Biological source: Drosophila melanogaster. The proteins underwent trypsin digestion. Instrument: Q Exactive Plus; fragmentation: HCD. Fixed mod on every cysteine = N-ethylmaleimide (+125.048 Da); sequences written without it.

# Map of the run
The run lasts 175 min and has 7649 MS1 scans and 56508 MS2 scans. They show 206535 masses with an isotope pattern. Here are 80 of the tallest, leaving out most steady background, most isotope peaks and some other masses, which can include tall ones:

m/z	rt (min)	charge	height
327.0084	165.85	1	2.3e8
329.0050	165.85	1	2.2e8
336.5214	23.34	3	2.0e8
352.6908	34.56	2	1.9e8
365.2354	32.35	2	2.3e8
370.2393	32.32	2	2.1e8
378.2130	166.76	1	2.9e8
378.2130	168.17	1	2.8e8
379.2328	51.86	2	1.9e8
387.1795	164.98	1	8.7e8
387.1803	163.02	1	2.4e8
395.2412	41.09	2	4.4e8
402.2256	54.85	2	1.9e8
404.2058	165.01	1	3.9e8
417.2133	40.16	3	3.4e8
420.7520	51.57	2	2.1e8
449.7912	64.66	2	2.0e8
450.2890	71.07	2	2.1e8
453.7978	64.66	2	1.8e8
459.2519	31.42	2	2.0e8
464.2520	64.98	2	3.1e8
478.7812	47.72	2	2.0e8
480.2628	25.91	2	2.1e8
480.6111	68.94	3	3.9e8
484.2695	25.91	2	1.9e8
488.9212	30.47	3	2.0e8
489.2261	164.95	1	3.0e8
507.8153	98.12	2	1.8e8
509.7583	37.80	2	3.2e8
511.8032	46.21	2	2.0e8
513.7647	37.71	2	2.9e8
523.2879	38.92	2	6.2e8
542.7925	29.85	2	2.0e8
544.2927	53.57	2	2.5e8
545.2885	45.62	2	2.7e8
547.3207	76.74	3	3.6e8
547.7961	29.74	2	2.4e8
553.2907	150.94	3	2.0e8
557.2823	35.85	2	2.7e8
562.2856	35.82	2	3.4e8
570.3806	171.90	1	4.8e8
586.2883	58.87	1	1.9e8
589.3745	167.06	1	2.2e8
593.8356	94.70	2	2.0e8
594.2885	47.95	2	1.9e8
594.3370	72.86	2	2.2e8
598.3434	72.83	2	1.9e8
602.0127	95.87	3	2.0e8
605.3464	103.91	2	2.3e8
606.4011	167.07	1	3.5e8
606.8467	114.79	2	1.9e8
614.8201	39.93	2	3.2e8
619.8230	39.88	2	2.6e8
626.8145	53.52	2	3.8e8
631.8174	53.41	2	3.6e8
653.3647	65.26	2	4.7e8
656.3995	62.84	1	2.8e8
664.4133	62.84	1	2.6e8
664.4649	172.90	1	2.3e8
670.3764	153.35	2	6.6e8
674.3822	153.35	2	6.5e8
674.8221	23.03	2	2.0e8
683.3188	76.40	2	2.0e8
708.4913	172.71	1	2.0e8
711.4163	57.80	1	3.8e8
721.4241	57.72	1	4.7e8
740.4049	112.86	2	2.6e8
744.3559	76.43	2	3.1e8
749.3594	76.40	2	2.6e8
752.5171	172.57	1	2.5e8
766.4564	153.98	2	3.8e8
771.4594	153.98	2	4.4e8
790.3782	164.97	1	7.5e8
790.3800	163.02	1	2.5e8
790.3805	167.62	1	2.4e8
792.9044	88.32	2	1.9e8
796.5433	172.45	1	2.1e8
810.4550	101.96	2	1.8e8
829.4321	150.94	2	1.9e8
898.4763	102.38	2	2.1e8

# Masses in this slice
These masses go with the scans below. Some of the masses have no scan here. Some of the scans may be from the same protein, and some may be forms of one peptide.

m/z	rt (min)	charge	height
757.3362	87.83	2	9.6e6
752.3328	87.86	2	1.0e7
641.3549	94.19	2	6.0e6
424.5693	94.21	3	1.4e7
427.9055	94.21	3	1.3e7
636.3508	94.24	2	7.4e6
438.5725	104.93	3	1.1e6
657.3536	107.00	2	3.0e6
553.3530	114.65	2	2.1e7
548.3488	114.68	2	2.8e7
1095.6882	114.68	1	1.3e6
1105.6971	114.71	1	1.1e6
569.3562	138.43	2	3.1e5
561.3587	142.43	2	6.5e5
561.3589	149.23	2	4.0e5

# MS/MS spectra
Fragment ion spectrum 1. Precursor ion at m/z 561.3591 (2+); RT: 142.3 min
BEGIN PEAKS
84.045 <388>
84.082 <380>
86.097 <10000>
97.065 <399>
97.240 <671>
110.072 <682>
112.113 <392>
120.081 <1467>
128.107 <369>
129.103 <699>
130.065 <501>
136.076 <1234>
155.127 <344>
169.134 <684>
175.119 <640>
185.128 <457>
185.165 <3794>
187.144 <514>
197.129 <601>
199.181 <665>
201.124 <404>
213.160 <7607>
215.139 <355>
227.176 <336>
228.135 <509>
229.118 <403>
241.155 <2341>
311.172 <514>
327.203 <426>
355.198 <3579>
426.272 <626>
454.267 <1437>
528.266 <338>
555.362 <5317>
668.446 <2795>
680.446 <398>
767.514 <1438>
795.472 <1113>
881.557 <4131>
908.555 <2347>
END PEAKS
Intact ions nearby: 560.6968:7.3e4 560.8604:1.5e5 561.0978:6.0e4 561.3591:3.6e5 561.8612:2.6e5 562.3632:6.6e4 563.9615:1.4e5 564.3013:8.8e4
Assignments:
y_1 +R	175.119
y_5	555.362
y_6 +L	668.446
y_7 +V	767.514
y_8 +N	881.557
b_2 +(+26)-TL	241.155
b_3 +N	355.198
b_4 +V	454.267
a_2	213.160
a_3	327.203
a_4	426.272
LI-CO internal	199.181
LI internal	227.176
LN internal	228.135
immonium L/I	86.097
First choice: (+26)-TLNVLPGLIR
ID confidence: probable, 85%
Not ruled out: another sequence or form, outside chance, 15%

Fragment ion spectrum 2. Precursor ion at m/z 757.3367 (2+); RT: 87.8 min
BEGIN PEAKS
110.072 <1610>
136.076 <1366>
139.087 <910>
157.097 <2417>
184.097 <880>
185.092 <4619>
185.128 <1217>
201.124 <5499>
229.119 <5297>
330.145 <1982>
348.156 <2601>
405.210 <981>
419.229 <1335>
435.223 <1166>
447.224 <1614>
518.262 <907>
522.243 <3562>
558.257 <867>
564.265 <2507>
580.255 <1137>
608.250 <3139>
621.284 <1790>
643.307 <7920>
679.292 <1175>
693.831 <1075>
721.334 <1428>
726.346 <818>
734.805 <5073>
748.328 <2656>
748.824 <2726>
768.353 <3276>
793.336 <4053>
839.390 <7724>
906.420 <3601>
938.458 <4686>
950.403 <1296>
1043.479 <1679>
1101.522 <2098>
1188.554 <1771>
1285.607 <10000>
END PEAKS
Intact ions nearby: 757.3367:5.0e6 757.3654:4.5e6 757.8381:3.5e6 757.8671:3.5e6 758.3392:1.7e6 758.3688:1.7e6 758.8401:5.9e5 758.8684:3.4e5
Assignments:
y_1 +R(+10)	185.128
y_3 +YS	435.223
y_4 +E	564.265
y_5 +D	679.292
y_6 +N	793.336
y_7 +L	906.420
y_8 +H	1043.479
y_8++	522.243
y_10 +LE	1285.607
y_10++	643.307
b_4	608.250
b_5 +L	721.334
b_7 +ND	950.403
a_4	580.255
prec-H2O++	748.328
prec-NH3++	748.824
immonium H	110.072
immonium Y	136.076
First choice: CLEHLNDEYSR(+10)
ID confidence: secure, 99%
Not ruled out: -

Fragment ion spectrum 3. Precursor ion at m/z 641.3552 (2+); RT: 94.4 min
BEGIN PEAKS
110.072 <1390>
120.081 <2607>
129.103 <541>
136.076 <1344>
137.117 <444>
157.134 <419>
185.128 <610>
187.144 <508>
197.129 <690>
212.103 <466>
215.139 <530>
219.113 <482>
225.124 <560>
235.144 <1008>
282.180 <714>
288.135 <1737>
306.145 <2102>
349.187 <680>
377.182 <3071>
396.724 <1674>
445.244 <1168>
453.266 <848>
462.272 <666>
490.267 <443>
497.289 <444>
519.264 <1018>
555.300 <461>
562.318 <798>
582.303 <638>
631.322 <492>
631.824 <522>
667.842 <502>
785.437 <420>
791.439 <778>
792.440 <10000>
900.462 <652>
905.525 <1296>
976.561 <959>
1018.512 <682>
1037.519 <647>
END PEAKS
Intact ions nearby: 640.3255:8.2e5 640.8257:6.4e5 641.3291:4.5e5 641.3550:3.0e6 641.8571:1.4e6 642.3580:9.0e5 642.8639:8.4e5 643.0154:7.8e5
Assignments:
y_1 +R(+10)	185.128
y_2 +P	282.180
y_3 +Y	445.244
y_4 +H	582.303
y_6 +PL	792.440
y_6++	396.724
y_7 +L	905.525
y_7++	453.266
y_8 +A	976.561
y_9++ +F	562.318
b_3 +ASF	306.145
b_4 +A	377.182
b_5 +L	490.267
b_3-H2O	288.135
a_4	349.187
a_5	462.272
FA internal	219.113
immonium H	110.072
immonium F	120.081
immonium Y	136.076
First choice: ASFALPLHYPR(+10)
ID confidence: secure, 99%
Not ruled out: -

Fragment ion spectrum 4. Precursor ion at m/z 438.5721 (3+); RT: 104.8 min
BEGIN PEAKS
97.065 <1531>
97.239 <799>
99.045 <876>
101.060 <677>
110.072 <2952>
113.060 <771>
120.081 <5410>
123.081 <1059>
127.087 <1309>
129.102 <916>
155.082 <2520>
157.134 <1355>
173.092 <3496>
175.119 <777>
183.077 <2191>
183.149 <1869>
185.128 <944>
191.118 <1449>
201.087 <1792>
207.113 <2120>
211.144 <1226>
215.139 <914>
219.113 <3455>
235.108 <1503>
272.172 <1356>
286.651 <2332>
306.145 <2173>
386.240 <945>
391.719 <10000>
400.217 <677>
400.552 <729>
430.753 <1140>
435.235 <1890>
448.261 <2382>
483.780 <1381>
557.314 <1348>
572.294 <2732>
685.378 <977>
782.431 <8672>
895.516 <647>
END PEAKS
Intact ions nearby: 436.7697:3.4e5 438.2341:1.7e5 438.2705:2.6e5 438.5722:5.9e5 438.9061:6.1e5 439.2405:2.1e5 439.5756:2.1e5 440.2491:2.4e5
Assignments:
y_1 +R	175.119
y_2 +P	272.172
y_3 +Y	435.235
y_4 +H	572.294
y_4++	286.651
y_5 +L	685.378
y_6 +P	782.431
y_6++	391.719
y_7 +L	895.516
y_7++	448.261
y_8++ +A	483.780
y_9++ +F	557.314
b_2 +(ac)-AS	201.087
b_2-H2O	183.077
a_2	173.092
AL-CO internal	157.134
LP-CO internal	183.149
AL internal	185.128
FA-CO internal	191.118
SF-CO internal	207.113
LP internal	211.144
FA internal	219.113
SF internal	235.108
SFA internal	306.145
immonium H	110.072
immonium F	120.081
First choice: (ac)-ASFALPLHYPR
ID confidence: probable, 85%
Not ruled out: another sequence or form, outside chance, 15%

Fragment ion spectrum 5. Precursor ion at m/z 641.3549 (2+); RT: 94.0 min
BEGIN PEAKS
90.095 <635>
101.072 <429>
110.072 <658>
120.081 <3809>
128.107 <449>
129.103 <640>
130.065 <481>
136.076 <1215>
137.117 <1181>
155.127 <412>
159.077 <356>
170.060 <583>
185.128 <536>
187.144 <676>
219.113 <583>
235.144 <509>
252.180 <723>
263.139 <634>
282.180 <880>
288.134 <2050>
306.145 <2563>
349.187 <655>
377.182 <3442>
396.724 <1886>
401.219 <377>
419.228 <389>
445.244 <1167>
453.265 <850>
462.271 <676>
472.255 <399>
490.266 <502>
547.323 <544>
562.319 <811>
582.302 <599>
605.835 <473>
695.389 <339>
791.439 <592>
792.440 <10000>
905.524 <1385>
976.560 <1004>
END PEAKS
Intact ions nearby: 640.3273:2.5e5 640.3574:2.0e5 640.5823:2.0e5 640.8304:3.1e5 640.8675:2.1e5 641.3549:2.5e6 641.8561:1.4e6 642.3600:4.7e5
The same precursor as scan 3 and at about the same time. Recurring here: that scan's y_3, y_4, y_6, y_6++, y_7, y_7++, y_8 and y_9++.
Assignments:
y_1 +R(+10)	185.128
y_2 +P	282.180
y_3 +Y	445.244
y_4 +H	582.302
y_5 +L	695.389
y_6 +P	792.440
y_6++	396.724
y_7 +L	905.524
y_7++	453.265
y_8 +A	976.560
y_9++ +F	562.319
y_10++ +S	605.835
b_2 +AS	159.077
b_3 +F	306.145
b_4 +A	377.182
b_5 +L	490.266
b_3-H2O	288.134
b_5-H2O	472.255
a_4	349.187
a_5	462.271
FA internal	219.113
SFAL internal	419.228
immonium H	110.072
immonium F	120.081
immonium Y	136.076
First choice: ASFALPLHYPR(+10)
ID confidence: secure, 99%
Not ruled out: -

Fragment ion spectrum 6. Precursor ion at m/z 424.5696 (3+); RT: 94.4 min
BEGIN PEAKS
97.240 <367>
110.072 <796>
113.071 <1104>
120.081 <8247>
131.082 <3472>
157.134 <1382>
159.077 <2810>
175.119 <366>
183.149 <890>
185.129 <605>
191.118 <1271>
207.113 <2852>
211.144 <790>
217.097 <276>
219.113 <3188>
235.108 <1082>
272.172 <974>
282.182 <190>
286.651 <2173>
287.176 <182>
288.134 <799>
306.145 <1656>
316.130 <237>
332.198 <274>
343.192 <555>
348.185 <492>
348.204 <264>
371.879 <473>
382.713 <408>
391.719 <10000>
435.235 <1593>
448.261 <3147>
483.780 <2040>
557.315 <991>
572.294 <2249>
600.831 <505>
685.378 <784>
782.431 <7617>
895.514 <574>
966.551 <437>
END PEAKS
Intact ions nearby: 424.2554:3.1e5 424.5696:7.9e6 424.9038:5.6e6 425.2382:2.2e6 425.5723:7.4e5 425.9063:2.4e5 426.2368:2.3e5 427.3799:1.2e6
Compared with scan 5, the neutral mass is about 10.01 Da lighter. Recurring here: that scan's b_2 and b_3. Moved by the same mass: scan 5's y_1 to 175.119, y_2 to 272.172, y_3 to 435.235, y_4 to 572.294, y_5 to 685.378.
Assignments:
y_1 +R	175.119
y_2 +P	272.172
y_3 +Y	435.235
y_4 +H	572.294
y_4++	286.651
y_5 +L	685.378
y_5++	343.192
y_6 +P	782.431
y_6++	391.719
y_7 +L	895.514
y_7++	448.261
y_8 +A	966.551
y_8++	483.780
y_9++ +F	557.315
y_9+++	371.879
y_10++ +S	600.831
b_2 +AS	159.077
b_3 +F	306.145
b_3-H2O	288.134
a_2	131.082
AL-CO internal	157.134
LP-CO internal	183.149
AL internal	185.129
FA-CO internal	191.118
SF-CO internal	207.113
LP internal	211.144
SF-H2O internal	217.097
FA internal	219.113
SF internal	235.108
ALP internal	282.182
FAL internal	332.198
PLH internal	348.204
immonium H	110.072
immonium F	120.081
First choice: ASFALPLHYPR
ID confidence: secure, 99%
Not ruled out: -

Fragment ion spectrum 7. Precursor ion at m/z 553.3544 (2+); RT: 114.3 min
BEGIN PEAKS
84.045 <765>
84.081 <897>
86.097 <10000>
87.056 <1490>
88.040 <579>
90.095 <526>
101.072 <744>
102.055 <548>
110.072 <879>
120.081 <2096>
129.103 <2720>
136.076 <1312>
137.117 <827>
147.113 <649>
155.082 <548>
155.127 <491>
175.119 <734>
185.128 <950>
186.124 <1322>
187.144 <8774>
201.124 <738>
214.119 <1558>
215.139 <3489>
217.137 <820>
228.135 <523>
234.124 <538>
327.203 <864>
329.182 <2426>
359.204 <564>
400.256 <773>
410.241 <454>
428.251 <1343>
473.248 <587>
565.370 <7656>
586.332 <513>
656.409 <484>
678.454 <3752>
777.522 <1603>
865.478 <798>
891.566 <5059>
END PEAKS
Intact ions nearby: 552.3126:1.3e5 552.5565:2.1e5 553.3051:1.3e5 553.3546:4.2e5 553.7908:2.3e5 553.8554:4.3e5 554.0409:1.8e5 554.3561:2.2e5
Assignments:
y_1 +R(+10)	185.128
y_5	565.370
y_6 +L	678.454
y_7 +V	777.522
y_8 +N	891.566
b_2 +TL	215.139
b_3 +N	329.182
b_4 +V	428.251
b_4-H2O	410.241
a_2	187.144
a_4	400.256
PG internal	155.082
NV-CO internal	186.124
NV internal	214.119
LN internal	228.135
LNV internal	327.203
immonium L/I	86.097
immonium N	87.056
First choice: TLNVLPGLIR(+10)
ID confidence: secure, 99%
Not ruled out: -

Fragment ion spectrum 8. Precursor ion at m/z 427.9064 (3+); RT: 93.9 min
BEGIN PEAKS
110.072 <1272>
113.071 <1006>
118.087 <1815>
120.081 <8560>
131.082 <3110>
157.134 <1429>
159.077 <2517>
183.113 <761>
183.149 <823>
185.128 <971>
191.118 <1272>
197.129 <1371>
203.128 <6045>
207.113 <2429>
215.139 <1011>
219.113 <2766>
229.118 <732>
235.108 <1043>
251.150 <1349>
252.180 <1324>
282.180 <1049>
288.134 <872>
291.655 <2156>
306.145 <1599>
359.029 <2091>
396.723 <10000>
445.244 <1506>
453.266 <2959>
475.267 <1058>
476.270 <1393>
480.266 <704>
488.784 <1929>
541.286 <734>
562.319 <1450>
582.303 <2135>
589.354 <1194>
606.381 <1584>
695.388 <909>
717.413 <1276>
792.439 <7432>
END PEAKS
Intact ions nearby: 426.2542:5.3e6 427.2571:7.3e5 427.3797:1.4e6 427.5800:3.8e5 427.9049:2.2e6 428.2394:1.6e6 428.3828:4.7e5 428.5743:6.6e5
The same neutral mass as scan 3, at another charge. The peaks in common include scan 3's y_1, y_2, y_3, y_4, y_6, y_6++, y_7++ and y_9++.
Assignments:
y_1 +R(+10)	185.128
y_2 +P	282.180
y_3 +Y	445.244
y_4 +H	582.303
y_4++	291.655
y_5 +L	695.388
y_6 +P	792.439
y_6++	396.723
y_7++ +L	453.266
y_8++ +A	488.784
y_9++ +F	562.319
b_2 +AS	159.077
b_3 +F	306.145
b_3-H2O	288.134
a_2	131.082
FA-CO internal	191.118
SF-CO internal	207.113
FA internal	219.113
SF internal	235.108
LH internal	251.150
immonium H	110.072
immonium F	120.081
First choice: ASFALPLHYPR(+10)
ID confidence: secure, 99%
Not ruled out: -

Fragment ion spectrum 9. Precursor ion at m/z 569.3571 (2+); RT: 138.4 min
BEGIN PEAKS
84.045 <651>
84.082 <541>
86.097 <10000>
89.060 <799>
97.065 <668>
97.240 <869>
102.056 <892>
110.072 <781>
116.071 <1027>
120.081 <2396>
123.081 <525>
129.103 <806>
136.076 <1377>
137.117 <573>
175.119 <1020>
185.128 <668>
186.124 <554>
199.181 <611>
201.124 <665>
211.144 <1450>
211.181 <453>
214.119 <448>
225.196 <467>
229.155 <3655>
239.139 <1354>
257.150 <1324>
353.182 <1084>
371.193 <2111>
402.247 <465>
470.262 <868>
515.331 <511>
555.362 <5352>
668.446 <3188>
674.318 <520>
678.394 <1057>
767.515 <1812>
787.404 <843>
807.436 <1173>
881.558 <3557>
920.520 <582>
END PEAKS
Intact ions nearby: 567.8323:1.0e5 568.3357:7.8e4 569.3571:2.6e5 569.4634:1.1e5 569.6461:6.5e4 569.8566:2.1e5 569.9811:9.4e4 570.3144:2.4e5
Against scan 1, this peptide measures about 16.00 Da heavier. Shared peaks include scan 1's y_1, y_5, y_6, y_7 and y_8. Moved by the same mass: that scan's b_2 to 257.150, b_3 to 371.193, b_4 to 470.262.
Assignments:
y_1 +R	175.119
y_5	555.362
y_6 +L	668.446
y_7 +V	767.515
y_8 +N	881.558
b_2 +(ac)-TL	257.150
b_3 +N	371.193
b_4 +V	470.262
b_2-H2O	239.139
b_3-H2O	353.182
a_1	116.071
a_2	229.155
NV-CO internal	186.124
LP internal	211.144
NV internal	214.119
immonium L/I	86.097
First choice: (ac)-TLNVLPGLIR
ID confidence: favoured, 70%
Not ruled out: another sequence or form, outside chance, 30%

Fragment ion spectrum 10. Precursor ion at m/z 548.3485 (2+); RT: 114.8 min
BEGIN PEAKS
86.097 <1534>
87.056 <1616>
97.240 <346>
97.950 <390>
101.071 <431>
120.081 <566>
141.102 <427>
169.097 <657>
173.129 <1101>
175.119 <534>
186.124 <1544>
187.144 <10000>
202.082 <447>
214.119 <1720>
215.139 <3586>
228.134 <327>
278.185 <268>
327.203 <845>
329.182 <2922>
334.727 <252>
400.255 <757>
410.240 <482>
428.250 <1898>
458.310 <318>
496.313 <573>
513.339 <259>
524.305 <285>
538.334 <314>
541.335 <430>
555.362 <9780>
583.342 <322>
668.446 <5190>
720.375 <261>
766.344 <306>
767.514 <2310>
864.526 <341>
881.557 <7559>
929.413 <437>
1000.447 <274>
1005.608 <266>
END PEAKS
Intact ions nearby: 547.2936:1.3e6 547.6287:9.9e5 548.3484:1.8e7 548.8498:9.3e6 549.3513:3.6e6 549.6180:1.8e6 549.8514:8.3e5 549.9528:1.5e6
Compared with scan 7, the neutral mass is about 10.01 Da lighter. Shared peaks include that scan's b_2, b_3 and b_4. Moved by the same mass: scan 7's y_1 to 175.119, y_5 to 555.362, y_6 to 668.446, y_7 to 767.514, y_8 to 881.557.
Assignments:
y_1 +R	175.119
y_4 +GLI	458.310
y_5 +P	555.362
y_5++	278.185
y_6 +L	668.446
y_6++	334.727
y_7 +V	767.514
y_8 +N	881.557
b_2 +TL	215.139
b_3 +N	329.182
b_4 +V	428.250
b_5 +L	541.335
y_5-NH3	538.334
y_8-NH3	864.526
b_4-H2O	410.240
b_5-NH3	524.305
a_2	187.144
a_4	400.255
a_5	513.339
NV-CO internal	186.124
NV internal	214.119
LN internal	228.134
LNV internal	327.203
immonium L/I	86.097
immonium N	87.056
First choice: TLNVLPGLIR
ID confidence: secure, 99%
Not ruled out: -

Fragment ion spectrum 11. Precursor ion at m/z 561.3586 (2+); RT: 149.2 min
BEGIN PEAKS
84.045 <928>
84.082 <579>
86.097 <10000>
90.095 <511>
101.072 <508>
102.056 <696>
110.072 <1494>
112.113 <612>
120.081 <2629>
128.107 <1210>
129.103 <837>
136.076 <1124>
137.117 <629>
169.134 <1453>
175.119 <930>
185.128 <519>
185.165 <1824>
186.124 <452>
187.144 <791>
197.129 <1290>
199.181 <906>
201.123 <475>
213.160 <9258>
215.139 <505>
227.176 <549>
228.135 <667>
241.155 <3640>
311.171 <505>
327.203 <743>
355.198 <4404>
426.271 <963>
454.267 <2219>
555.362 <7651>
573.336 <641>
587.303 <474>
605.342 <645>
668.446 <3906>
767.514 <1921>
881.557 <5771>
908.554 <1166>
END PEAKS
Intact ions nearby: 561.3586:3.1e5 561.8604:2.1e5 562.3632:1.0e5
Same precursor as scan 1, but 7 min later. Recurring here: scan 1's b_2, b_3, b_4, y_1, y_5, y_6, y_7 and y_8.
Assignments:
y_1 +R	175.119
y_5	555.362
y_6 +L	668.446
y_7 +V	767.514
y_8 +N	881.557
b_2 +(+26)-TL	241.155
b_3 +N	355.198
b_4 +V	454.267
a_2	213.160
a_3	327.203
a_4	426.271
LI-CO internal	199.181
LI internal	227.176
LN internal	228.135
immonium L/I	86.097
First choice: (+26)-TLNVLPGLIR
ID confidence: favoured, 70%
Not ruled out: another sequence or form, outside chance, 30%

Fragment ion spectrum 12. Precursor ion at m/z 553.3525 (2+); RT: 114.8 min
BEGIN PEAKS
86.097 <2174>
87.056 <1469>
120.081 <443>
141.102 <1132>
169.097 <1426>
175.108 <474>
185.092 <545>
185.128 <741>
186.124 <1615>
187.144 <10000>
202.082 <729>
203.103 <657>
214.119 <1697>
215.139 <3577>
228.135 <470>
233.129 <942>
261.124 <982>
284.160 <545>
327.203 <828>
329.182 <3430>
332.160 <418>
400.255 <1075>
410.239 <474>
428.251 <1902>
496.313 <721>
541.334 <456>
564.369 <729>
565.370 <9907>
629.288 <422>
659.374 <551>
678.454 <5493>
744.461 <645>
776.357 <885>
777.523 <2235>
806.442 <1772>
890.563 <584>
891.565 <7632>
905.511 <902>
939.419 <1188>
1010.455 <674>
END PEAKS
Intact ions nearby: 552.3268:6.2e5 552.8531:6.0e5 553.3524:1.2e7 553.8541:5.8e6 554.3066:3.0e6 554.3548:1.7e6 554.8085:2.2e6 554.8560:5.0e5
The same precursor as scan 7 and at about the same time. The peaks in common include scan 7's b_2, b_3, b_4, y_1, y_5, y_6, y_7 and y_8.
Assignments:
y_1 +R(+10)	185.128
y_5	565.370
y_6 +L	678.454
y_7 +V	777.523
y_8 +N	891.565
b_2 +TL	215.139
b_3 +N	329.182
b_4 +V	428.251
b_5 +L	541.334
b_4-H2O	410.239
a_2	187.144
a_4	400.255
NV-CO internal	186.124
NV internal	214.119
LN internal	228.135
LNV internal	327.203
immonium L/I	86.097
immonium N	87.056
First choice: TLNVLPGLIR(+10)
ID confidence: secure, 99%
Not ruled out: -

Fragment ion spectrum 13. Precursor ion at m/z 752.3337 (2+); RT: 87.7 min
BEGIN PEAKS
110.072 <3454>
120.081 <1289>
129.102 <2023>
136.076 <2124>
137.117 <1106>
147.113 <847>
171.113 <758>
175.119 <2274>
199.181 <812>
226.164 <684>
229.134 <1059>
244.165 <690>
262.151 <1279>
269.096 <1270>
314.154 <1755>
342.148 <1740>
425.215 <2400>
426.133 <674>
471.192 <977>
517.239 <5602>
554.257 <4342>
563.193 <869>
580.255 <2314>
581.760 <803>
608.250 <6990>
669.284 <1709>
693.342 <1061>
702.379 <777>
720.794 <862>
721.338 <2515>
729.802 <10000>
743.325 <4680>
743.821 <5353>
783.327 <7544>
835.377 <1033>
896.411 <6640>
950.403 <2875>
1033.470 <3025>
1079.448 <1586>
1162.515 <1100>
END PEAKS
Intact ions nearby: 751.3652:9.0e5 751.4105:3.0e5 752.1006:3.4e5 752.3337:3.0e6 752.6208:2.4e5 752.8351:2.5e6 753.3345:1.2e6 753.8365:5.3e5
Against scan 2, the neutral mass is about 10.01 Da lighter. Recurring here: that scan's b_4, b_5 and b_7. Shifted by that mass: scan 2's y_1 to 175.119, y_3 to 425.215, y_4 to 554.257, y_5 to 669.284, y_6 to 783.327.
Assignments:
y_1 +R	175.119
y_2 +S	262.151
y_3 +Y	425.215
y_4 +E	554.257
y_5 +D	669.284
y_6 +N	783.327
y_7 +L	896.411
y_8 +H	1033.470
y_8++	517.239
y_9 +E	1162.515
y_9++	581.760
b_2 +CL	342.148
b_3 +E	471.192
b_4 +H	608.250
b_5 +L	721.338
b_6 +N	835.377
b_7 +D	950.403
b_8 +E	1079.448
a_2	314.154
a_4	580.255
a_5	693.342
prec-H2O++	743.325
prec-NH3++	743.821
immonium H	110.072
immonium Y	136.076
First choice: CLEHLNDEYSR
ID confidence: secure, 99%
Not ruled out: -

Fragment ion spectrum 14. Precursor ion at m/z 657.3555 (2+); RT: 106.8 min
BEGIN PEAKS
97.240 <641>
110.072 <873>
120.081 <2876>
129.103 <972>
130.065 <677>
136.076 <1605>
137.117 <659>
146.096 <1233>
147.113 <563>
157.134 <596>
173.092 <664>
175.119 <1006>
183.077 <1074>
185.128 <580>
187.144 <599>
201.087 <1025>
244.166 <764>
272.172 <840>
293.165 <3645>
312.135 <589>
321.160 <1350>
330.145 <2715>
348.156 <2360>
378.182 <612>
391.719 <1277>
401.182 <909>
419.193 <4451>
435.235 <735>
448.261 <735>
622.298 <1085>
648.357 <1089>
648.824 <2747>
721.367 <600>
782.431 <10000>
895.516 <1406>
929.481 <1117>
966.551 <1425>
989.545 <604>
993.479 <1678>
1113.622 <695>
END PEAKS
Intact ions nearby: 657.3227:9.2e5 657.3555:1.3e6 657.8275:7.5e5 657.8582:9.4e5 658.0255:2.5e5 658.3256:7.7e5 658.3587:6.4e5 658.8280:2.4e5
The same neutral mass as scan 4, in a different charge state, but 2 min later. Shared peaks include that scan's b_2, y_1, y_2, y_3, y_6, y_6++, y_7 and y_7++.
Assignments:
y_1 +R	175.119
y_2 +P	272.172
y_3 +Y	435.235
y_6 +PLH	782.431
y_6++	391.719
y_7 +L	895.516
y_7++	448.261
y_8 +A	966.551
y_9 +F	1113.622
b_2 +(ac)-AS	201.087
b_3 +F	348.156
b_4 +A	419.193
b_2-H2O	183.077
b_3-H2O	330.145
b_4-H2O	401.182
a_2	173.092
AL-CO internal	157.134
AL internal	185.128
immonium H	110.072
immonium F	120.081
immonium Y	136.076
First choice: (ac)-ASFALPLHYPR
ID confidence: probable, 85%
Not ruled out: another sequence or form, outside chance, 15%

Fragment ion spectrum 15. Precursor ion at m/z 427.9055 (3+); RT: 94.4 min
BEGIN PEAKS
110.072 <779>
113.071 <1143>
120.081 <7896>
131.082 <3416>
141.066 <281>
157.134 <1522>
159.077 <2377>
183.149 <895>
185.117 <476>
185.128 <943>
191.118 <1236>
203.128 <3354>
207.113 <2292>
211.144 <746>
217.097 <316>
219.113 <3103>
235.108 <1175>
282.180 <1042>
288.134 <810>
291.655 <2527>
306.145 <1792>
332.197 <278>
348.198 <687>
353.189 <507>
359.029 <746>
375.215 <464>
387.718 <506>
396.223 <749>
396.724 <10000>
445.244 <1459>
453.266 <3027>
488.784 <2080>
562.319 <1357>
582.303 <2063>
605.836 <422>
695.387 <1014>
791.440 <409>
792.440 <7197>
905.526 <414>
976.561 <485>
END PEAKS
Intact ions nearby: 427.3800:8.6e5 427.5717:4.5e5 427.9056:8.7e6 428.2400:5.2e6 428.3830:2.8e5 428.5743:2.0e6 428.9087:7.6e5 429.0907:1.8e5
The same neutral mass as scan 5, in a different charge state and at about the same time. The peaks in common include that scan's y_5, y_6, y_6++, y_7, y_7++, y_8, y_9++ and y_10++.
Assignments:
y_1 +R(+10)	185.128
y_2 +P	282.180
y_3 +Y	445.244
y_4 +H	582.303
y_4++	291.655
y_5 +L	695.387
y_5++	348.198
y_6 +P	792.440
y_6++	396.724
y_7 +L	905.526
y_7++	453.266
y_8 +A	976.561
y_8++	488.784
y_9++ +F	562.319
y_9+++	375.215
y_10++ +S	605.836
b_2 +AS	159.077
b_3 +F	306.145
b_2-H2O	141.066
b_3-H2O	288.134
a_2	131.082
LP-CO internal	183.149
FA-CO internal	191.118
SF-CO internal	207.113
LP internal	211.144
SF-H2O internal	217.097
FA internal	219.113
SF internal	235.108
FAL internal	332.197
immonium H	110.072
immonium F	120.081
First choice: ASFALPLHYPR(+10)
ID confidence: secure, 99%
Not ruled out: -

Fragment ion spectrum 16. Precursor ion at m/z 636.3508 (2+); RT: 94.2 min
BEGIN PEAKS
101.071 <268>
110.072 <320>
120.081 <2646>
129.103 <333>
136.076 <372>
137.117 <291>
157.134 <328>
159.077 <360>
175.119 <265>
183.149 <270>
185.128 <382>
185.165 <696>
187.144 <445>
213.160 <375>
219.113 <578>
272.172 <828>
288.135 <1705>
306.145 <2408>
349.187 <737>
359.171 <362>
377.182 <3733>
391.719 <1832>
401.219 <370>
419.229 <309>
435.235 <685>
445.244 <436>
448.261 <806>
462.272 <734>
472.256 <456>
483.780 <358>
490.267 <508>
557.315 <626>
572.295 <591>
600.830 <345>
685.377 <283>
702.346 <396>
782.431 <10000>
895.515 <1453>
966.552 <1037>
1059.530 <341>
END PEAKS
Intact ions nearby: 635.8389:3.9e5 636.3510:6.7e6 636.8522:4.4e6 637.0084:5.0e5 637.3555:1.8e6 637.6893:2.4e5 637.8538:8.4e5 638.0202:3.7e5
Same neutral mass as scan 6, in a different charge state and at about the same time. The peaks in common include that scan's y_6, y_6++, y_7, y_7++, y_8, y_8++, y_9++ and y_10++.
Assignments:
y_1 +R	175.119
y_2 +P	272.172
y_3 +Y	435.235
y_4 +H	572.295
y_5 +L	685.377
y_6 +P	782.431
y_6++	391.719
y_7 +L	895.515
y_7++	448.261
y_8 +A	966.552
y_8++	483.780
y_9++ +F	557.315
y_10++ +S	600.830
b_2 +AS	159.077
b_3 +F	306.145
b_4 +A	377.182
b_5 +L	490.267
b_3-H2O	288.135
b_4-H2O	359.171
b_5-H2O	472.256
a_4	349.187
a_5	462.272
AL-CO internal	157.134
AL internal	185.128
FA internal	219.113
SFAL internal	419.229
immonium H	110.072
immonium F	120.081
immonium Y	136.076
First choice: ASFALPLHYPR
ID confidence: secure, 99%
Not ruled out: -

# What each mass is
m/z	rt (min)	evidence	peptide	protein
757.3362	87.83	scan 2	CLEHLNDEYSR(+10)	mst
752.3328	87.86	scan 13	CLEHLNDEYSR	mst
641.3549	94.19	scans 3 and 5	ASFALPLHYPR(+10)	mst
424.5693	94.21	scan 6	ASFALPLHYPR	mst
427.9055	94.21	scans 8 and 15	ASFALPLHYPR(+10)	mst
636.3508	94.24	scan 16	ASFALPLHYPR	mst
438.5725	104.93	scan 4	(ac)-ASFALPLHYPR	mst
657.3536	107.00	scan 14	(ac)-ASFALPLHYPR	mst
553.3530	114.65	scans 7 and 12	TLNVLPGLIR(+10)	mst
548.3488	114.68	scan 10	TLNVLPGLIR	mst
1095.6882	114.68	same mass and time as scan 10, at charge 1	TLNVLPGLIR	mst
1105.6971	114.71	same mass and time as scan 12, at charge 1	TLNVLPGLIR(+10)	mst
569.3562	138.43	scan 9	(ac)-TLNVLPGLIR (uncertain)	mst, if the peptide is right
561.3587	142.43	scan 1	(+26)-TLNVLPGLIR	mst
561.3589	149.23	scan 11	(+26)-TLNVLPGLIR (uncertain)	mst, if the peptide is right

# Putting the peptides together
- Scans 1, 2, 3, 4, 5, 6, 7, 8, 10, 12, 13, 14, 15 and 16: 3 peptides of Protein misato (mst, O01939). These scans cover residues 173-182 and 242-263 of its 574 residues. Scans 9 and 11 may belong here too.